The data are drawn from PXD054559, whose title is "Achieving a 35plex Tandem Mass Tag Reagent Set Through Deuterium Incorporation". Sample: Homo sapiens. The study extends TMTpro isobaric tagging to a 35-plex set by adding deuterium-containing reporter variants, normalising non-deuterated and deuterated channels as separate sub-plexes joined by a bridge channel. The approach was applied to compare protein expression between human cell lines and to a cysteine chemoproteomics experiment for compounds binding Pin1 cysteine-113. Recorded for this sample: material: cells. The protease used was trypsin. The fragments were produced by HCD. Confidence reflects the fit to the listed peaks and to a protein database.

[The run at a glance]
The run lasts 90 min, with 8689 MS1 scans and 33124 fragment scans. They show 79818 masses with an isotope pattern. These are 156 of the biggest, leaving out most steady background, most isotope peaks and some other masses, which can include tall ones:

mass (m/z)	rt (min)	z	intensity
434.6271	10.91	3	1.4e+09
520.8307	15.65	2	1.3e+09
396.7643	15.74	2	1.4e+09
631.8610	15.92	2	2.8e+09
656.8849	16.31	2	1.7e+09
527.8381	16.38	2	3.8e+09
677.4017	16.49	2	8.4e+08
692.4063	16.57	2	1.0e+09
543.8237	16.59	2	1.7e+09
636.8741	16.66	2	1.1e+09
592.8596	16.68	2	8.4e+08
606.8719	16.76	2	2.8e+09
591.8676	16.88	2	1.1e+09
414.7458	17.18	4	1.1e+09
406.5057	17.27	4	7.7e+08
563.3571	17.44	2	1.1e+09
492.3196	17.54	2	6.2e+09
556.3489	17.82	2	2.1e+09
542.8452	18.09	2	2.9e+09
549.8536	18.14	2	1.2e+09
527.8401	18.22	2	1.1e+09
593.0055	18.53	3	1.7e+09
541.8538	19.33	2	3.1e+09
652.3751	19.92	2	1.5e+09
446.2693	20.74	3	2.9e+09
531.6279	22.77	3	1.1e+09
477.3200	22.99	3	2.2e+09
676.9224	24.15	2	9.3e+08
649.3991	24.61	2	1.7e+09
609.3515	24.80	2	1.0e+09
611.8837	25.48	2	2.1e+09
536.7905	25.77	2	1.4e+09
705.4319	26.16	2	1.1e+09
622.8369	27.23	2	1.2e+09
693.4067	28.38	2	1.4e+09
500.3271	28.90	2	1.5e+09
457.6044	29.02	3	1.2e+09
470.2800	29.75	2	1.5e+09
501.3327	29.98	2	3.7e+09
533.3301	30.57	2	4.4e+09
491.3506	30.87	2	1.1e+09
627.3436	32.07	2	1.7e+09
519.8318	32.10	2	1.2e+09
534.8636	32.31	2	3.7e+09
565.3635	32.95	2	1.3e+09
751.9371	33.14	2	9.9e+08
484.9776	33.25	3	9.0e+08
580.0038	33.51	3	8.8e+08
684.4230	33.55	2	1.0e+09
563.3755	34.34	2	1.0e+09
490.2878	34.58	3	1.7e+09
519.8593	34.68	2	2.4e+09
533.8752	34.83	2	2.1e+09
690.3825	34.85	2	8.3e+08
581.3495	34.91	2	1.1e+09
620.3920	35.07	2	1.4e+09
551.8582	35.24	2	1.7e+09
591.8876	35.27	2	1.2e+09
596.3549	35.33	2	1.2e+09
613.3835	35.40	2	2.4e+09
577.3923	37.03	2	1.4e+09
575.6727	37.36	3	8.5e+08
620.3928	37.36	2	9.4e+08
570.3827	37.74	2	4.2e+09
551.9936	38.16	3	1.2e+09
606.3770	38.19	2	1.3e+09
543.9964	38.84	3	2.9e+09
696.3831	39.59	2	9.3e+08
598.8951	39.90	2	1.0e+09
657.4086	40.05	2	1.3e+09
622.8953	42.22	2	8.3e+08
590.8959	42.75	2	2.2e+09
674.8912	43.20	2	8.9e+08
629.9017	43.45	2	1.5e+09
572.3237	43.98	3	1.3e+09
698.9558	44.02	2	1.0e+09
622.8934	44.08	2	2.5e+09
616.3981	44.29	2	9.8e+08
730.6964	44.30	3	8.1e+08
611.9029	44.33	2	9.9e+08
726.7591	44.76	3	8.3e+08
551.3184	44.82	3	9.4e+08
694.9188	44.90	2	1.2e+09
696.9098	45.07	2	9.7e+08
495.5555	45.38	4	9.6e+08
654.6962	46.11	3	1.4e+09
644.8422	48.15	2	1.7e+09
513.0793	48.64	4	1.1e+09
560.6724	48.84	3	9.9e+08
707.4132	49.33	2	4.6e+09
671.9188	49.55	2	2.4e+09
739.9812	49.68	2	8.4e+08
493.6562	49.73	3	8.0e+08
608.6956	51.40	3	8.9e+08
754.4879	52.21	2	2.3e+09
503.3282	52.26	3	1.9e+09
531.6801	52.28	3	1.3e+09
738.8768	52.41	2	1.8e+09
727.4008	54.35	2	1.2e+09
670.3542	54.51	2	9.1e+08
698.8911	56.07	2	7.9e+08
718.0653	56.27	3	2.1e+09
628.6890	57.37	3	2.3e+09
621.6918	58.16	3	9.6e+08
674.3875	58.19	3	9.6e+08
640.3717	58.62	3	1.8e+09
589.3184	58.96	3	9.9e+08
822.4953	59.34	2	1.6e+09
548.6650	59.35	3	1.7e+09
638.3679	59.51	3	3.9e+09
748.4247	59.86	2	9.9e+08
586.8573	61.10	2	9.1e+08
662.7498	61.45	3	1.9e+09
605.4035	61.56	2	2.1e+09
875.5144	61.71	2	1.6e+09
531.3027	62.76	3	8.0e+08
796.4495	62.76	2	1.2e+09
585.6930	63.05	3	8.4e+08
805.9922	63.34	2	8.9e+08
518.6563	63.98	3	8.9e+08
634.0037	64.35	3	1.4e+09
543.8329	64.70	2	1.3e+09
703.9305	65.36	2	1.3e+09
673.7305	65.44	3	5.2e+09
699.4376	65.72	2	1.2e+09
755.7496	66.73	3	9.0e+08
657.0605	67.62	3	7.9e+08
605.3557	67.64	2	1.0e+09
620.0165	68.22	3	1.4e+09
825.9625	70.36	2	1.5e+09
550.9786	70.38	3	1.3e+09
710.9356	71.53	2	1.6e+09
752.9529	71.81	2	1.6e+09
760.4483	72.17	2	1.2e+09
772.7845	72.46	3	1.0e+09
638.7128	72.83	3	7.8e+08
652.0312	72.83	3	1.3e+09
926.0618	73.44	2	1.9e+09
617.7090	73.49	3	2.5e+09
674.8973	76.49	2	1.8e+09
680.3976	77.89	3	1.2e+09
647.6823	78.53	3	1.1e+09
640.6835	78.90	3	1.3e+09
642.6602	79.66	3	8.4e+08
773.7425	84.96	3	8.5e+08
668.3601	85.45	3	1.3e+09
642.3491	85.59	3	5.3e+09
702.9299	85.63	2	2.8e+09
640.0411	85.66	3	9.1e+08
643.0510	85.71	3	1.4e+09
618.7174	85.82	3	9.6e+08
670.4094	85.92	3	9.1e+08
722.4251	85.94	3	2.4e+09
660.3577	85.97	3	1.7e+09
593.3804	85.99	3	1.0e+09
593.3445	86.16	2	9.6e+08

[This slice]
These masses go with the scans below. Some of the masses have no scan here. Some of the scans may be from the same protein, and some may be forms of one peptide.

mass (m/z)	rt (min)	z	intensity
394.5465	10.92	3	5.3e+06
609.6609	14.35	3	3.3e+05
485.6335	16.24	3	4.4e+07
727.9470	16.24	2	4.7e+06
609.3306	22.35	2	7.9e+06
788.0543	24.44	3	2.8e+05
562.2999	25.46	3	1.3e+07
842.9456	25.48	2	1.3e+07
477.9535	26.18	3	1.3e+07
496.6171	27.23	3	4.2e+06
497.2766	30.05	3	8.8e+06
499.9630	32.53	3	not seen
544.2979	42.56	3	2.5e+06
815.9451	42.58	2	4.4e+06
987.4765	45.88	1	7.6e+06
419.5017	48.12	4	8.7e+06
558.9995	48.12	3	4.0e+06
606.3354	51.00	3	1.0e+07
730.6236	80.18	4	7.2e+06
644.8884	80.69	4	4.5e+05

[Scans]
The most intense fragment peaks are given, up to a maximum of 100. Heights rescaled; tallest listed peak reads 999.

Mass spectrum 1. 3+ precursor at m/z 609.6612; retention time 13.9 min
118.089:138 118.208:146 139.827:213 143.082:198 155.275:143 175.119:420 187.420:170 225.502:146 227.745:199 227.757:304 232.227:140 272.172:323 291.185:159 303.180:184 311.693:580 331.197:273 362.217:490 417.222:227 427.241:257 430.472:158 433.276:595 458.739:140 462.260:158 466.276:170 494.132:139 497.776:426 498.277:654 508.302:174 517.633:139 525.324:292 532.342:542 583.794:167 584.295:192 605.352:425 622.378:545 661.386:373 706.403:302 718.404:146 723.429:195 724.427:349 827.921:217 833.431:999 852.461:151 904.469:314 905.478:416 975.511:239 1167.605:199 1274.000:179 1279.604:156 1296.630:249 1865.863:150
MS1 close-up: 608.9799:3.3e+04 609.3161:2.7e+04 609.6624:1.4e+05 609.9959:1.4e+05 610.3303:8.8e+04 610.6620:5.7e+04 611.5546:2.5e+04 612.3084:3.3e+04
Top candidate: (tmtpro)-QVEGDAAETPPRPR [secure, 99%]
From: Dual specificity mitogen-activated protein kinase kinase 1 (MAP2K1, Q02750)
Annotation: 143.08 = internal AA, 175.12 = y1+, 272.17 = y2+, 303.18 = y5-NH3++, 311.69 = y5++, 362.22 = y6++, 433.28 = b1+, 462.26 = y8++, 497.78 = y9++, 508.30 = y4-NH3+, 525.32 = y4+, 532.34 = b2+, 583.79 = y11++, 584.30 = y11++ isotope, 605.35 = y5-NH3+, 622.38 = y5+, 661.39 = b3+, 706.40 = y6-NH3+, 718.40 = b4+, 723.43 = y6+, 833.43 = b5+, 852.46 = y7+, 904.47 = b6+, 975.51 = b7+

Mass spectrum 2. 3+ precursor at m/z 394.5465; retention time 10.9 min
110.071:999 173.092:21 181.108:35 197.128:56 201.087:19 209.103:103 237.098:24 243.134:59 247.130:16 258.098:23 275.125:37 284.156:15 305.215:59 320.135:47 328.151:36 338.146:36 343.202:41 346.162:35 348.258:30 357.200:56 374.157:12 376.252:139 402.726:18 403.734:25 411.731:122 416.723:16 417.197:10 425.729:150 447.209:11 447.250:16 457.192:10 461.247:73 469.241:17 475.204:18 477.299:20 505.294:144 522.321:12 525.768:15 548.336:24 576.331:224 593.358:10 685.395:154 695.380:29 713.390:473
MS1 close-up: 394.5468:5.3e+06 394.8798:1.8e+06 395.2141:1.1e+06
Top candidate: (tmtpro)-AEAHHAEL [secure, 99%]
From: Stromal cell-derived factor 2 (SDF2, Q99470)
Annotation: 110.07 = Imm-H, 173.09 = internal EA-CO, 181.11 = internal AH-CO, 201.09 = internal EA, 209.10 = internal AH, 243.13 = y2-H2O+, 247.13 = internal HH-CO, 275.13 = internal HH, 305.22 = whole tag, 320.14 = internal EAH-H2O, 338.15 = internal EAH, 346.16 = internal AHH, 348.26 = a1+, 357.20 = b4++, 376.25 = b1+, 416.72 = b5-H2O++, 417.20 = internal AHHA, 425.73 = b5++, 461.25 = b6++, 469.24 = y4+, 475.20 = internal EAHH, 477.30 = a2+, 505.29 = b2+, 525.77 = b7++, 548.34 = a3+, 576.33 = b3+, 685.40 = a4+, 695.38 = b4-H2O+, 713.39 = b4+

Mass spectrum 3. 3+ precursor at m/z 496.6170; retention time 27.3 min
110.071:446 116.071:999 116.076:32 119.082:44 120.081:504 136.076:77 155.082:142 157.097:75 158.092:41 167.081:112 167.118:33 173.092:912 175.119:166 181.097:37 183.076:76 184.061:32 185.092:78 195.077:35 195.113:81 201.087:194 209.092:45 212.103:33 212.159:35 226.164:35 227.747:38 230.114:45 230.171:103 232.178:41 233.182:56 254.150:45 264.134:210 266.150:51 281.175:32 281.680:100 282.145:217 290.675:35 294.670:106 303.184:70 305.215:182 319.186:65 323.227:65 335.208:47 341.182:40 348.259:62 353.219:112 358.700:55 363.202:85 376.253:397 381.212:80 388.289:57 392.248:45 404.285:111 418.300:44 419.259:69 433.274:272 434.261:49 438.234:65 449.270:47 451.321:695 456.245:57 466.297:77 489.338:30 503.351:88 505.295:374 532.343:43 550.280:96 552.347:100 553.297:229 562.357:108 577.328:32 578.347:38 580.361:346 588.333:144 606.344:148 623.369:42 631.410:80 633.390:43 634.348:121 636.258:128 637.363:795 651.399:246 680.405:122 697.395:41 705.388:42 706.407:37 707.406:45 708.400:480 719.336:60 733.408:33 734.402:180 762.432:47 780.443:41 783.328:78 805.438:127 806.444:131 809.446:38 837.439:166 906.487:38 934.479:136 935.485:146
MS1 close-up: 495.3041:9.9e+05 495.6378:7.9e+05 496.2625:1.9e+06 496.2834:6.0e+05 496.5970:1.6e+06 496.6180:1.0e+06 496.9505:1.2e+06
Top candidate: (tmtpro)-AGFGAEAEK(tmtpro) [secure, 99%]
From: Isoform 2 of Serine/threonine-protein kinase TAO2 (TAOK2, Q9UL54-2) (or a close relative)
Annotation: 120.08 = Imm-F, 226.16 = y1++, 281.68 = y2-H2O++, 305.22 = whole tag, 348.26 = a1+, 376.25 = b1+, 433.27 = b2+, 451.32 = y1+, 552.35 = a3+, 562.36 = y2-H2O+, 580.36 = y2+, 633.39 = y3-H2O+, 637.36 = b4+, 651.40 = y3+, 680.41 = a5+, 708.40 = b5+, 762.43 = y4-H2O+, 780.44 = y4+, 809.45 = a6+, 837.44 = b6+

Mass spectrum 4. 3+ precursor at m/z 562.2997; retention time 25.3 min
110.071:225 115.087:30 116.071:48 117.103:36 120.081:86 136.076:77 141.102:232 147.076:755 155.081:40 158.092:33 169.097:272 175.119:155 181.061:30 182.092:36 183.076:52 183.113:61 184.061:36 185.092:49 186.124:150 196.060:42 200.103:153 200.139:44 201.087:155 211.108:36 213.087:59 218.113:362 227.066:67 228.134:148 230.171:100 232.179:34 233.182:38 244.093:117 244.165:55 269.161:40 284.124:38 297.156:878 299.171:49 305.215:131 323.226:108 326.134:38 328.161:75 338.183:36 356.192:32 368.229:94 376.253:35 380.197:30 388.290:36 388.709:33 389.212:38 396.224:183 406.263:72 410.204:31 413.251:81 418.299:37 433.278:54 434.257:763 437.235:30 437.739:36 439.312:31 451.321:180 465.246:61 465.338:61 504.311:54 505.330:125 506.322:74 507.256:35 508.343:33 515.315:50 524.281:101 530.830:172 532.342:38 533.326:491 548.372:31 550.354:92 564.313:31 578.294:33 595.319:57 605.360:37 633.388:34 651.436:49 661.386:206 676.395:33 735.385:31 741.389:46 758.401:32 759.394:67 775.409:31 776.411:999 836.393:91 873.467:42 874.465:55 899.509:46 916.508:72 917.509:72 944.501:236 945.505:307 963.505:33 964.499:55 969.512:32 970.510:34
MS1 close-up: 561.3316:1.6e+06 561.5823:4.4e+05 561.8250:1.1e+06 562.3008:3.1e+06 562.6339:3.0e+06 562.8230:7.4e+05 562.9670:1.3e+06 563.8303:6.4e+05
Top candidate: (tmtpro)-EVQDPAPAQVQAQ [secure, 99%]
From: Isoform 4 of Large ribosomal subunit protein mL43 (MRPL43, Q8N983-4)
Annotation: 147.08 = y1+, 200.10 = y2-H2O+, 201.09 = y2-NH3+, 218.11 = y2+, 284.12 = internal DPA, 297.16 = internal PAQ, 299.17 = internal AQV, 305.22 = whole tag, 328.16 = y3-H2O+, 356.19 = internal QVQ, 396.22 = internal PAQV, 406.26 = a1+, 434.26 = b1+, 465.25 = internal PAPAQ, 505.33 = a2+, 515.32 = b2-H2O+, 524.28 = internal PAQVQ, 533.33 = b2+, 564.31 = internal PAPAQV, 595.32 = internal PAQVQA, 633.39 = a3+, 661.39 = b3+, 741.39 = y7+, 758.40 = b4-H2O+, 776.41 = b4+, 873.47 = b5+, 916.51 = a6+, 917.51 = a6+ isotope, 944.50 = b6+

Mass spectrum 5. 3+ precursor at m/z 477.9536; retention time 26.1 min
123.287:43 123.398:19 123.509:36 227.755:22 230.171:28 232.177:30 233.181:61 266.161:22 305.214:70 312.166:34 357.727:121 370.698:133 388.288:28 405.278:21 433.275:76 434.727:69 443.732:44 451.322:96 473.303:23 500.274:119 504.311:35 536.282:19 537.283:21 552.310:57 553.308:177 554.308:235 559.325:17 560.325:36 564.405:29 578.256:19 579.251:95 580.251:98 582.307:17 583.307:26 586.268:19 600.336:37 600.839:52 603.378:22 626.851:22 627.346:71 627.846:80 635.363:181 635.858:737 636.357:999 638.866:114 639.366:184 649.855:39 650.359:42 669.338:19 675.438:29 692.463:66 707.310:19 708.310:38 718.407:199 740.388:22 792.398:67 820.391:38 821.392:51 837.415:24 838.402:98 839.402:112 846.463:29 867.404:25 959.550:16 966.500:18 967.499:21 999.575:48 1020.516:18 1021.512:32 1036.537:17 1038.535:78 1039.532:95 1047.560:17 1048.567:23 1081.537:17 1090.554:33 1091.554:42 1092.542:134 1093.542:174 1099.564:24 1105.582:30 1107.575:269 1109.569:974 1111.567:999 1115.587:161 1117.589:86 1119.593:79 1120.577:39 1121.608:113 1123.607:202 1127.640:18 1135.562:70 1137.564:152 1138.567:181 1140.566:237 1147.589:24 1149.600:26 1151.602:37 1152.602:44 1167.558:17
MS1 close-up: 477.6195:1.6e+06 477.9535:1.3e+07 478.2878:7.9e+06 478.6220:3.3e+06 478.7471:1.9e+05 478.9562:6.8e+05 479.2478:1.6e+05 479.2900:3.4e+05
Top candidate: (tmtpro)-QAVDQIK(tmtpro) and a sodium ion in place of a proton (+21.982 Da), position not fixed by the fragments [uncertain, 40%]
From: Ezrin (EZR, P15311), if the peptide is right
Annotation: 305.21 = whole tag, 405.28 = a1+, 433.28 = b1+, 451.32 = y1+, 504.31 = b2+, 564.41 = y2+, 603.38 = b3+, 675.44 = y3-NH3+, 692.46 = y3+, 740.39 = b4+, 999.58 = y6+

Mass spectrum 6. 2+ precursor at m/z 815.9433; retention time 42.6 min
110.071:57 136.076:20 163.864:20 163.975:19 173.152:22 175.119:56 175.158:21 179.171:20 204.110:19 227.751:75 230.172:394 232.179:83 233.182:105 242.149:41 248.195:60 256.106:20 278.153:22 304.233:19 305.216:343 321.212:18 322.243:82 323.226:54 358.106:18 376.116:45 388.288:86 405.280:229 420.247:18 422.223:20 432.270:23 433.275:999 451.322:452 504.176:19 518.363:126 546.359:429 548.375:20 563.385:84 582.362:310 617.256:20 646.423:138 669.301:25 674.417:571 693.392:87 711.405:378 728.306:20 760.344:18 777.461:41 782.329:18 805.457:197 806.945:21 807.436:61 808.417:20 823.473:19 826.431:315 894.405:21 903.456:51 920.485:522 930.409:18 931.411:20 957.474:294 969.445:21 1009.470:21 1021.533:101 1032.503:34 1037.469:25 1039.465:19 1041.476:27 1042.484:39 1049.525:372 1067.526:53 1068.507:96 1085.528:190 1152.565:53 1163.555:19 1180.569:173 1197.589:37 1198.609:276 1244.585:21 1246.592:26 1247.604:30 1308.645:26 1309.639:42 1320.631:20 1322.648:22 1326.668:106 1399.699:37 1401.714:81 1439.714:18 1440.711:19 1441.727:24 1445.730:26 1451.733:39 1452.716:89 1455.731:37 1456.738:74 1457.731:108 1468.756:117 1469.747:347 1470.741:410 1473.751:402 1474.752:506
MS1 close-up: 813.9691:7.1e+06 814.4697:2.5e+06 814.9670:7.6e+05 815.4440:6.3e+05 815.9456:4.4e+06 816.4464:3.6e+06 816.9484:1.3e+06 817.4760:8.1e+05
Top candidate: (tmtpro)-QLQMDEMK(tmtpro) [secure, 99%]
From: Optineurin (OPTN, Q96CV9)
Annotation: 242.15 = internal LQ, 305.22 = whole tag, 358.11 = internal MDE-H2O, 376.12 = internal MDE, 405.28 = a1+, 433.28 = b1+, 451.32 = y1+, 504.18 = internal QMDE, 518.36 = a2+, 546.36 = b2+, 582.36 = y2+, 646.42 = a3+, 674.42 = b3+, 693.39 = y3-H2O+, 711.41 = y3+, 777.46 = a4+, 805.46 = b4+, 806.95 = precursor-H2O++, 807.44 = precursor-NH3++, 808.42 = y4-H2O+, 826.43 = y4+, 903.46 = b5-NH3+, 920.49 = b5+, 957.47 = y5+, 1021.53 = a6+, 1032.50 = b6-NH3+, 1049.53 = b6+, 1067.53 = y6-H2O+, 1068.51 = y6-NH3+, 1085.53 = y6+, 1180.57 = b7+, 1198.61 = y7+

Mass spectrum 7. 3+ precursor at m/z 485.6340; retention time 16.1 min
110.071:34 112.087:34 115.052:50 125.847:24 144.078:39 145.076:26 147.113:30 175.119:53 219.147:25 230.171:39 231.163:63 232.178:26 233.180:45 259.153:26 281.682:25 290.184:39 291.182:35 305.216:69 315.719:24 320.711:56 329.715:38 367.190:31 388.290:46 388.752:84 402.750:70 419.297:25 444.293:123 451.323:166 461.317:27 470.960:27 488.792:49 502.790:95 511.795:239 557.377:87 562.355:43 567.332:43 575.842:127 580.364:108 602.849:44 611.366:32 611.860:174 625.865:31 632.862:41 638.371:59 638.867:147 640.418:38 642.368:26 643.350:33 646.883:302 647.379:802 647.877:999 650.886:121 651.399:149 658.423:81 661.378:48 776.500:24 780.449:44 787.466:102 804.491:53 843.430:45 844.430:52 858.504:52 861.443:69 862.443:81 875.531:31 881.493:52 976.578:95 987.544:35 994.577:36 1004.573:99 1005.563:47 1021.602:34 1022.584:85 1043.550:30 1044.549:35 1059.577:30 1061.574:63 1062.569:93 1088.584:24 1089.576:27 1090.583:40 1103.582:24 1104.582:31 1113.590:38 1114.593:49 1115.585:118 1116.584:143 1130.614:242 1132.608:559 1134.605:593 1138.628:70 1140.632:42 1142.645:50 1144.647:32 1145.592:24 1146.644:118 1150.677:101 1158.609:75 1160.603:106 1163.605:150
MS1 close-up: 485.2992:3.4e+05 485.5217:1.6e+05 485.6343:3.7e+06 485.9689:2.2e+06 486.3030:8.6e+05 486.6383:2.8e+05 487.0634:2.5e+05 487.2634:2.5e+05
Top candidate: (tmtpro)-RITEAEK(tmtpro) [secure, 99%]
From: Ezrin (EZR, P15311)
Annotation: 112.09 = Imm-R-NH3, 231.16 = b1++, 281.68 = y2-H2O++, 305.22 = whole tag, 329.72 = b3-NH3++, 402.75 = b4++, 451.32 = y1+, 461.32 = b1+, 488.79 = y6-H2O++, 502.79 = b6++, 557.38 = b2-NH3+, 562.36 = y2-H2O+, 580.36 = y2+, 651.40 = y3+, 658.42 = b3-NH3+, 776.50 = a4+, 780.45 = y4+, 787.47 = b4-NH3+, 804.49 = b4+, 858.50 = b5-NH3+, 875.53 = b5+, 881.49 = y5+, 976.58 = a6+, 987.54 = b6-NH3+, 994.58 = y6+, 1004.57 = b6+

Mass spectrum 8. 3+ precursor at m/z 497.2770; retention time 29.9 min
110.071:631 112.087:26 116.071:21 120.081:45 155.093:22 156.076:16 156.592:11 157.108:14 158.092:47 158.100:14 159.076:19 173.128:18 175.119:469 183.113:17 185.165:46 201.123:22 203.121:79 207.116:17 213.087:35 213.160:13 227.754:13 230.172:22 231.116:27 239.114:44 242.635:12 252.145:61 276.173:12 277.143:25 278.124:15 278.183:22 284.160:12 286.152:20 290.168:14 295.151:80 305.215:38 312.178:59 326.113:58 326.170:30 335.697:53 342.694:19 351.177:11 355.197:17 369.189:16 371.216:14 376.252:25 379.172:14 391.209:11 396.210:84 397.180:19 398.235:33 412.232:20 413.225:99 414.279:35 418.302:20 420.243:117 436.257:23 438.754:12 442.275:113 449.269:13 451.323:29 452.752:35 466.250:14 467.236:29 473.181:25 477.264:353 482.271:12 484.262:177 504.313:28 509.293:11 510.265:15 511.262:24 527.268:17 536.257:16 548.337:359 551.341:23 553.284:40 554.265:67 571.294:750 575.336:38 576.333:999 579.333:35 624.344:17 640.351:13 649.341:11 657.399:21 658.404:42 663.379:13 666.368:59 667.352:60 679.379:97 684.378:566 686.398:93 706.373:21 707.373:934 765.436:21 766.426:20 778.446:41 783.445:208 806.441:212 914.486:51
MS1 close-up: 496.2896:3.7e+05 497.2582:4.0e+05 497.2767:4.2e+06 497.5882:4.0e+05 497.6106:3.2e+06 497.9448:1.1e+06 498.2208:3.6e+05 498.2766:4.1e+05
Top candidate: (tmtpro)-DGVMVLSATHR [secure, 99%]
From: 5'-AMP-activated protein kinase subunit beta-1 (PRKAB1, Q9Y478)
Annotation: 110.07 = Imm-H, 112.09 = Imm-R-NH3, 156.59 = y2++, 157.11 = y1-H2O+, 158.09 = y1-NH3+, 159.08 = internal SA, 173.13 = internal LS-CO, 175.12 = y1+, 183.11 = internal LS-H2O, 185.17 = internal VL-CO, 201.12 = internal LS, 203.12 = internal VM-CO, 207.12 = y3++, 213.16 = internal VL, 231.12 = internal VM, 239.11 = internal TH, 242.64 = y4++, 277.14 = y5-H2O++, 286.15 = y5++, 295.15 = y2-NH3+, 305.22 = whole tag, 312.18 = y2+, 342.69 = y6++, 397.18 = internal SATH, 413.23 = y3+, 420.24 = b1+, 449.27 = a2+, 466.25 = y4-H2O+, 467.24 = y4-NH3+, 477.26 = b2+, 484.26 = y4+, 548.34 = a3+, 553.28 = y5-H2O+, 554.27 = y5-NH3+, 571.29 = y5+, 576.33 = b3+, 649.34 = b10-H2O++, 666.37 = y6-H2O+, 667.35 = y6-NH3+, 679.38 = a4+, 684.38 = y6+, 707.37 = b4+, 765.44 = y7-H2O+, 766.43 = y7-NH3+, 778.45 = a5+, 783.45 = y7+, 806.44 = b5+, 914.49 = y8+

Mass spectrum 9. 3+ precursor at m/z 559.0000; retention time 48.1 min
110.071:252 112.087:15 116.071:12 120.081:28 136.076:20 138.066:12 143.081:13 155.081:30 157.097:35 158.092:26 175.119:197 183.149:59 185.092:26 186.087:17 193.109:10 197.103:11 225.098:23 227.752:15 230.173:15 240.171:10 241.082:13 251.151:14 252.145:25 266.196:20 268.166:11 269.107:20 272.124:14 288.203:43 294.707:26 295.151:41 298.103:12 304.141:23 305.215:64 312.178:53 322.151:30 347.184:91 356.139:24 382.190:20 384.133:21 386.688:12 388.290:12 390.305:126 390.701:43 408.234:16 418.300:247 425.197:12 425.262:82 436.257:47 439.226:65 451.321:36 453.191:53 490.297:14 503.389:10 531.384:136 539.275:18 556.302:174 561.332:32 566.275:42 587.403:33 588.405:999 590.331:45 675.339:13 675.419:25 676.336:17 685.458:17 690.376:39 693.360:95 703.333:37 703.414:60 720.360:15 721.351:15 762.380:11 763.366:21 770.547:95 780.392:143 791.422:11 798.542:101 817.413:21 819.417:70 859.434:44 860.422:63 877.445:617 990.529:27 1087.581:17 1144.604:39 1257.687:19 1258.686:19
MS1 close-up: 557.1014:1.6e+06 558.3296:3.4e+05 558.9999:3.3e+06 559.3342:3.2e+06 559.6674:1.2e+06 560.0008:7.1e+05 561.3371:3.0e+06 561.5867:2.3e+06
Top candidate: (tmtpro)-ILGPIPSHMIHR [secure, 99%]
From: Dual specificity protein kinase CLK3 (CLK3, P49761)
Annotation: 110.07 = Imm-H, 112.09 = Imm-R-NH3, 155.08 = internal GP, 157.10 = internal PS-CO, 158.09 = y1-NH3+, 175.12 = y1+, 185.09 = internal PS, 197.10 = internal SH-CO, 225.10 = internal SH, 251.15 = internal IH, 268.17 = internal LGP, 269.11 = internal HM, 295.15 = y2-NH3+, 304.14 = internal PSH-H2O, 305.22 = whole tag, 312.18 = y2+, 322.15 = internal PSH, 347.18 = y5++, 356.14 = internal SHM, 382.19 = y6-NH3++, 390.31 = a1+, 390.70 = y6++, 408.23 = y3-NH3+, 418.30 = b1+, 425.26 = y3+, 439.23 = y7++, 453.19 = internal PSHM, 503.39 = a2+, 531.38 = b2+, 539.28 = y4-NH3+, 556.30 = y4+, 566.28 = internal PSHMI, 588.41 = b3+, 676.34 = y5-NH3+, 685.46 = b4+, 693.36 = y5+, 703.33 = internal PSHMIH, 762.38 = y6-H2O+, 763.37 = y6-NH3+, 770.55 = a5+, 780.39 = y6+, 798.54 = b5+, 859.43 = y7-H2O+, 860.42 = y7-NH3+, 877.45 = y7+, 990.53 = y8+, 1087.58 = y9+, 1144.60 = y10+, 1257.69 = y11+, 1258.69 = y11+ isotope

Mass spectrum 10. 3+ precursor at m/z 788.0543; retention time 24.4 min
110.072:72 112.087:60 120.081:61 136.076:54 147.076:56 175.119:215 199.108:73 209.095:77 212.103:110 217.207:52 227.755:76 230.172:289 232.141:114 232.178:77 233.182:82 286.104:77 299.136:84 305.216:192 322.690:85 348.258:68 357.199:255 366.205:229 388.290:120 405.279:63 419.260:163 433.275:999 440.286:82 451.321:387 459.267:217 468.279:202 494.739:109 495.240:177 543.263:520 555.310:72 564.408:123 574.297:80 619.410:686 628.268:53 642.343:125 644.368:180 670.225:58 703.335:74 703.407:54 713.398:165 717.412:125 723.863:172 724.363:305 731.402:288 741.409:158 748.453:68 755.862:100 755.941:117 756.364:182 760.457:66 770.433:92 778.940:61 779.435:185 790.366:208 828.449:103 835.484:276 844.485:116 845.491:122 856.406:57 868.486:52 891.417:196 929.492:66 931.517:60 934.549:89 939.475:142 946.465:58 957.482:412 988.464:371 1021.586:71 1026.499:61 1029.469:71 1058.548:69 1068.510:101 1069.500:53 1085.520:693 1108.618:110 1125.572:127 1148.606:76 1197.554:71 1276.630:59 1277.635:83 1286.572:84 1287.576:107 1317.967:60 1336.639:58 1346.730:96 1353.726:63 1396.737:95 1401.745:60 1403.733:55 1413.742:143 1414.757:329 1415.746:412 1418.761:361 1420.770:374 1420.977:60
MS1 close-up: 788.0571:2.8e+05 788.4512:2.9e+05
Top candidate: (tmtpro)-QPNSLSSEEPPTSEDQVGR selected as M+1 [secure, 99%]
From: Rho guanine nucleotide exchange factor 10 (ARHGEF10, O15013)
Annotation: 112.09 = Imm-R-NH3, 175.12 = y1+, 232.14 = y2+, 299.14 = internal PNS, 305.22 = whole tag, 405.28 = a1+, 433.28 = b1+, 459.27 = y4+, 494.74 = y9++, 495.24 = y9++ isotope, 543.26 = y10++, 574.30 = y5+, 644.37 = b3+, 703.34 = y6+, 703.41 = a4+, 713.40 = b4-H2O+, 731.40 = b4+, 790.37 = y7+, 844.49 = b5+, 845.49 = b5+ isotope, 891.42 = y8+, 931.52 = b6+, 988.46 = y9+, 1085.52 = y10+, 1276.63 = b9+, 1277.64 = b9+ isotope

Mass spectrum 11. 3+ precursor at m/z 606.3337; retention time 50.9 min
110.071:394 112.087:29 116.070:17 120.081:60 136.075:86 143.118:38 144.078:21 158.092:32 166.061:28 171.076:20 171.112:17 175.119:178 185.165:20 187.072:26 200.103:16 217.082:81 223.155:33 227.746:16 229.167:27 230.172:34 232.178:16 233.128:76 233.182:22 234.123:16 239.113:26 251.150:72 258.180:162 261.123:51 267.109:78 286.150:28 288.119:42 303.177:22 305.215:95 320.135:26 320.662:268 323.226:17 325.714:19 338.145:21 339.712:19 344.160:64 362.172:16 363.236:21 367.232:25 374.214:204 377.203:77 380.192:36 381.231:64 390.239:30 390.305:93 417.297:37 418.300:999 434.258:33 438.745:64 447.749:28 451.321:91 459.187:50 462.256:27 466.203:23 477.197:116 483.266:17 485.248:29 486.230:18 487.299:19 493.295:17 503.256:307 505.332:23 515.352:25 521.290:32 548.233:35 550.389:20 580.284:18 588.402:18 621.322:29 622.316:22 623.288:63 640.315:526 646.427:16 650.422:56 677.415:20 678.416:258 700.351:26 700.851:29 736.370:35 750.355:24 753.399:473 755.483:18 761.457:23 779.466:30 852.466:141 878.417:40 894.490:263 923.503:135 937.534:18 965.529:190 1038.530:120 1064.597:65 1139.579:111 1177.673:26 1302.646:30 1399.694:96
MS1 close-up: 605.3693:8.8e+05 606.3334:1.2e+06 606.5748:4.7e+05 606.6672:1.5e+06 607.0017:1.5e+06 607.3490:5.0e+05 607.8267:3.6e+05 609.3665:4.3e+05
Top candidate: (tmtpro)-LPYTDAVLHEAQR [secure, 99%]
From: Cytochrome P450 2S1 (CYP2S1, Q96SQ9)
Annotation: 110.07 = Imm-H, 112.09 = Imm-R-NH3, 136.08 = Imm-Y, 143.12 = internal AV-CO, 158.09 = y1-NH3+, 171.11 = internal AV, 175.12 = y1+, 187.07 = internal DA, 200.10 = internal AQ, 217.08 = internal TD, 223.16 = internal LH-CO, 233.13 = internal PY-CO, 239.11 = internal HE-CO, 251.15 = internal LH, 261.12 = internal PY, 267.11 = internal HE, 286.15 = y2-NH3+, 288.12 = internal TDA, 303.18 = y2+, 305.22 = whole tag, 320.14 = internal HEA-H2O, 320.66 = y5++, 338.15 = internal HEA, 344.16 = internal PYT-H2O, 362.17 = internal PYT, 374.21 = y3+, 377.20 = y6++, 380.19 = internal LHE, 390.31 = a1+, 418.30 = b1+, 462.26 = y8++, 466.20 = internal HEAQ, 477.20 = internal PYTD, 485.25 = y4-H2O+, 486.23 = y4-NH3+, 503.26 = y4+, 515.35 = b2+, 548.23 = internal PYTDA, 623.29 = y5-NH3+, 640.32 = y5+, 650.42 = a3+, 678.42 = b3+, 700.35 = y12++, 700.85 = y12++ isotope, 736.37 = y6-NH3+, 753.40 = y6+, 761.46 = b4-H2O+, 779.47 = b4+, 852.47 = y7+, 894.49 = b5+, 923.50 = y8+, 937.53 = a6+, 965.53 = b6+, 1038.53 = y9+, 1064.60 = b7+, 1139.58 = y10+, 1177.67 = b8+, 1302.65 = y11+, 1399.69 = y12+

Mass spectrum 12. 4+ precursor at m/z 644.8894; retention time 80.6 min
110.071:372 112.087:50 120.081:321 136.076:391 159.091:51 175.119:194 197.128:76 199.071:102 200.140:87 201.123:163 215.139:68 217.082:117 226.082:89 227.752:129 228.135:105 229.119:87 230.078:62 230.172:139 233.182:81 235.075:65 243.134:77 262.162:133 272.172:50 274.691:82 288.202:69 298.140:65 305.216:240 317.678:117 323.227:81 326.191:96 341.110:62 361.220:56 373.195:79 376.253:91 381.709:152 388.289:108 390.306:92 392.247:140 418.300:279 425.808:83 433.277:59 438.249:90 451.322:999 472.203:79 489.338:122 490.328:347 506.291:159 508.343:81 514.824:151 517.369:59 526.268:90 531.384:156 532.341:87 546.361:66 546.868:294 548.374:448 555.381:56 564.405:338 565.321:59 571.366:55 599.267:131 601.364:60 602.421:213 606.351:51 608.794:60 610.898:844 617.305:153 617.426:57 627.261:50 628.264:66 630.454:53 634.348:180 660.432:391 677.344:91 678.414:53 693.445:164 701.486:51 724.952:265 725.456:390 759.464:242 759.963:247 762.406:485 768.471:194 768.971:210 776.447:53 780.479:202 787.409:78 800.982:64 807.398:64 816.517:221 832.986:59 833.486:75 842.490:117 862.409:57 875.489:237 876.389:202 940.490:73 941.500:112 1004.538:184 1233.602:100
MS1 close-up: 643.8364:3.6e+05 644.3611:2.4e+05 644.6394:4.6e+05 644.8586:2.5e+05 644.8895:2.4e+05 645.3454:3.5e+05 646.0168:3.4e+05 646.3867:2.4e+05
Top candidate: (tmtpro)-K(tmtpro)LELQVESM(ox)LSEIK(tmtpro) selected as M+1 [secure, 99%]
From: Optineurin (OPTN, Q96CV9)
Annotation: 305.22 = whole tag, 425.81 = b2++, 451.32 = y1+, 490.33 = b3++, 546.87 = b4++, 564.41 = y2+, 610.90 = b5++, 660.43 = b6++, 693.45 = y3+, 724.95 = b7++, 725.46 = b7++ isotope, 759.46 = b8-H2O++, 759.96 = b8-NH3++, 768.47 = b8++, 768.97 = b8++ isotope, 780.48 = y4+, 832.99 = b9-H2O++, 833.49 = b9-H2O++ isotope

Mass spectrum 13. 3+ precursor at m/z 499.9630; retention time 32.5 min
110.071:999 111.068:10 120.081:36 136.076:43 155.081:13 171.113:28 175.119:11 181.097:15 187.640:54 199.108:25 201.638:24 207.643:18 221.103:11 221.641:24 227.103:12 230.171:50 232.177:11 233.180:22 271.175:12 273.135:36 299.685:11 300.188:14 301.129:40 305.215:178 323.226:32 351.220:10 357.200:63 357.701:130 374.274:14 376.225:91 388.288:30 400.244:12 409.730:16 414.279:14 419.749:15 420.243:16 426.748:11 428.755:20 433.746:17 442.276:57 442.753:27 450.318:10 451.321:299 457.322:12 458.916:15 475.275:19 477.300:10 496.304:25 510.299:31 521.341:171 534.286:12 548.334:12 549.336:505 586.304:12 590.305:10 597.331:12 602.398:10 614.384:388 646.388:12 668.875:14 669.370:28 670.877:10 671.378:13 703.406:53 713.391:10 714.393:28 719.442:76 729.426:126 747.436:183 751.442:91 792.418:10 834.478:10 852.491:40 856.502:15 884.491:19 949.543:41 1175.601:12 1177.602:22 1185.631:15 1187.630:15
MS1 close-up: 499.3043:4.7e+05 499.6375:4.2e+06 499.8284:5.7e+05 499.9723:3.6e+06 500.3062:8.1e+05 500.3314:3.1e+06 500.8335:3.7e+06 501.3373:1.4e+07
Top candidate: (tmtpro)-PFPTHYK(tmtpro) [probable, 95%]
From: Poly(ADP-ribose) glycohydrolase (PARG, Q86W56)
Annotation: 110.07 = Imm-H, 120.08 = Imm-F, 136.08 = Imm-Y, 171.11 = internal PT-CO, 181.10 = internal PT-H2O, 199.11 = internal PT, 273.14 = internal HY-CO, 301.13 = internal HY, 305.22 = whole tag, 374.27 = a1+, 376.23 = y3++, 426.75 = y4++, 433.75 = b5-H2O++, 442.75 = b5++, 451.32 = y1+, 475.28 = y5++, 521.34 = a2+, 549.34 = b2+, 614.38 = y2+, 646.39 = b3+, 719.44 = a4+, 729.43 = b4-H2O+, 747.44 = b4+, 751.44 = y3+, 834.48 = y4-H2O+, 852.49 = y4+, 856.50 = a5+, 884.49 = b5+, 949.54 = y5+

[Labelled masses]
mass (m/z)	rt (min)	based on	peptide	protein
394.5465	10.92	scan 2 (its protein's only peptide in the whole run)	(tmtpro)-AEAHHAEL	SDF2 (rests on one peptide)
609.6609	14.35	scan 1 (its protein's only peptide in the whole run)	(tmtpro)-QVEGDAAETPPRPR	MAP2K1 (rests on one peptide)
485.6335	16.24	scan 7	(tmtpro)-RITEAEK(tmtpro)	EZR
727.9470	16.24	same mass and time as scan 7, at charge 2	(tmtpro)-RITEAEK(tmtpro)	EZR
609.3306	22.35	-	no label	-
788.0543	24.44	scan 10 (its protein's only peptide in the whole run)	(tmtpro)-QPNSLSSEEPPTSEDQVGR selected as M+1	ARHGEF10 (rests on one peptide)
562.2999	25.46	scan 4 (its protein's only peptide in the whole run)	(tmtpro)-EVQDPAPAQVQAQ	MRPL43 (rests on one peptide)
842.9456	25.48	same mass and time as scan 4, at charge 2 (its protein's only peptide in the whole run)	(tmtpro)-EVQDPAPAQVQAQ	MRPL43 (rests on one peptide)
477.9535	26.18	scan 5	(tmtpro)-QAVDQIK(tmtpro) plus a sodium ion in place of a proton (+21.982 Da), site not determined (only a guess)	EZR, if the peptide is right
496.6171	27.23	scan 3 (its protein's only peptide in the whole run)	(tmtpro)-AGFGAEAEK(tmtpro)	TAOK2 (or a close relative) (rests on one peptide)
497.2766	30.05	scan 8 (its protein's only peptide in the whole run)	(tmtpro)-DGVMVLSATHR	PRKAB1 (rests on one peptide)
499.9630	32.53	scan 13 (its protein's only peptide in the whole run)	(tmtpro)-PFPTHYK(tmtpro)	PARG (rests on one peptide)
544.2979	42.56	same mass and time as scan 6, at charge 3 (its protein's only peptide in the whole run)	(tmtpro)-QLQMDEMK(tmtpro)	OPTN (rests on one peptide)
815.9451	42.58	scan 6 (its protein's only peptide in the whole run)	(tmtpro)-QLQMDEMK(tmtpro)	OPTN (rests on one peptide)
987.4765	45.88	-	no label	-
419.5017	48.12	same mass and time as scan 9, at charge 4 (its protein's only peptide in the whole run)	(tmtpro)-ILGPIPSHMIHR	CLK3 (rests on one peptide)
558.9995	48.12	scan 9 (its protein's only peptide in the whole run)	(tmtpro)-ILGPIPSHMIHR	CLK3 (rests on one peptide)
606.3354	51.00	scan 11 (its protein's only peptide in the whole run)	(tmtpro)-LPYTDAVLHEAQR	CYP2S1 (rests on one peptide)
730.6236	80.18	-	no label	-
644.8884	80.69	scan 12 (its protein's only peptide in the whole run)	(tmtpro)-K(tmtpro)LELQVESM(ox)LSEIK(tmtpro) selected as M+1	OPTN (rests on one peptide)

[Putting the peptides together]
- Scans 6 and 12: 2 peptides of Optineurin (OPTN, Q96CV9). These scans cover residues 360-373 and 441-448 of its 577 residues.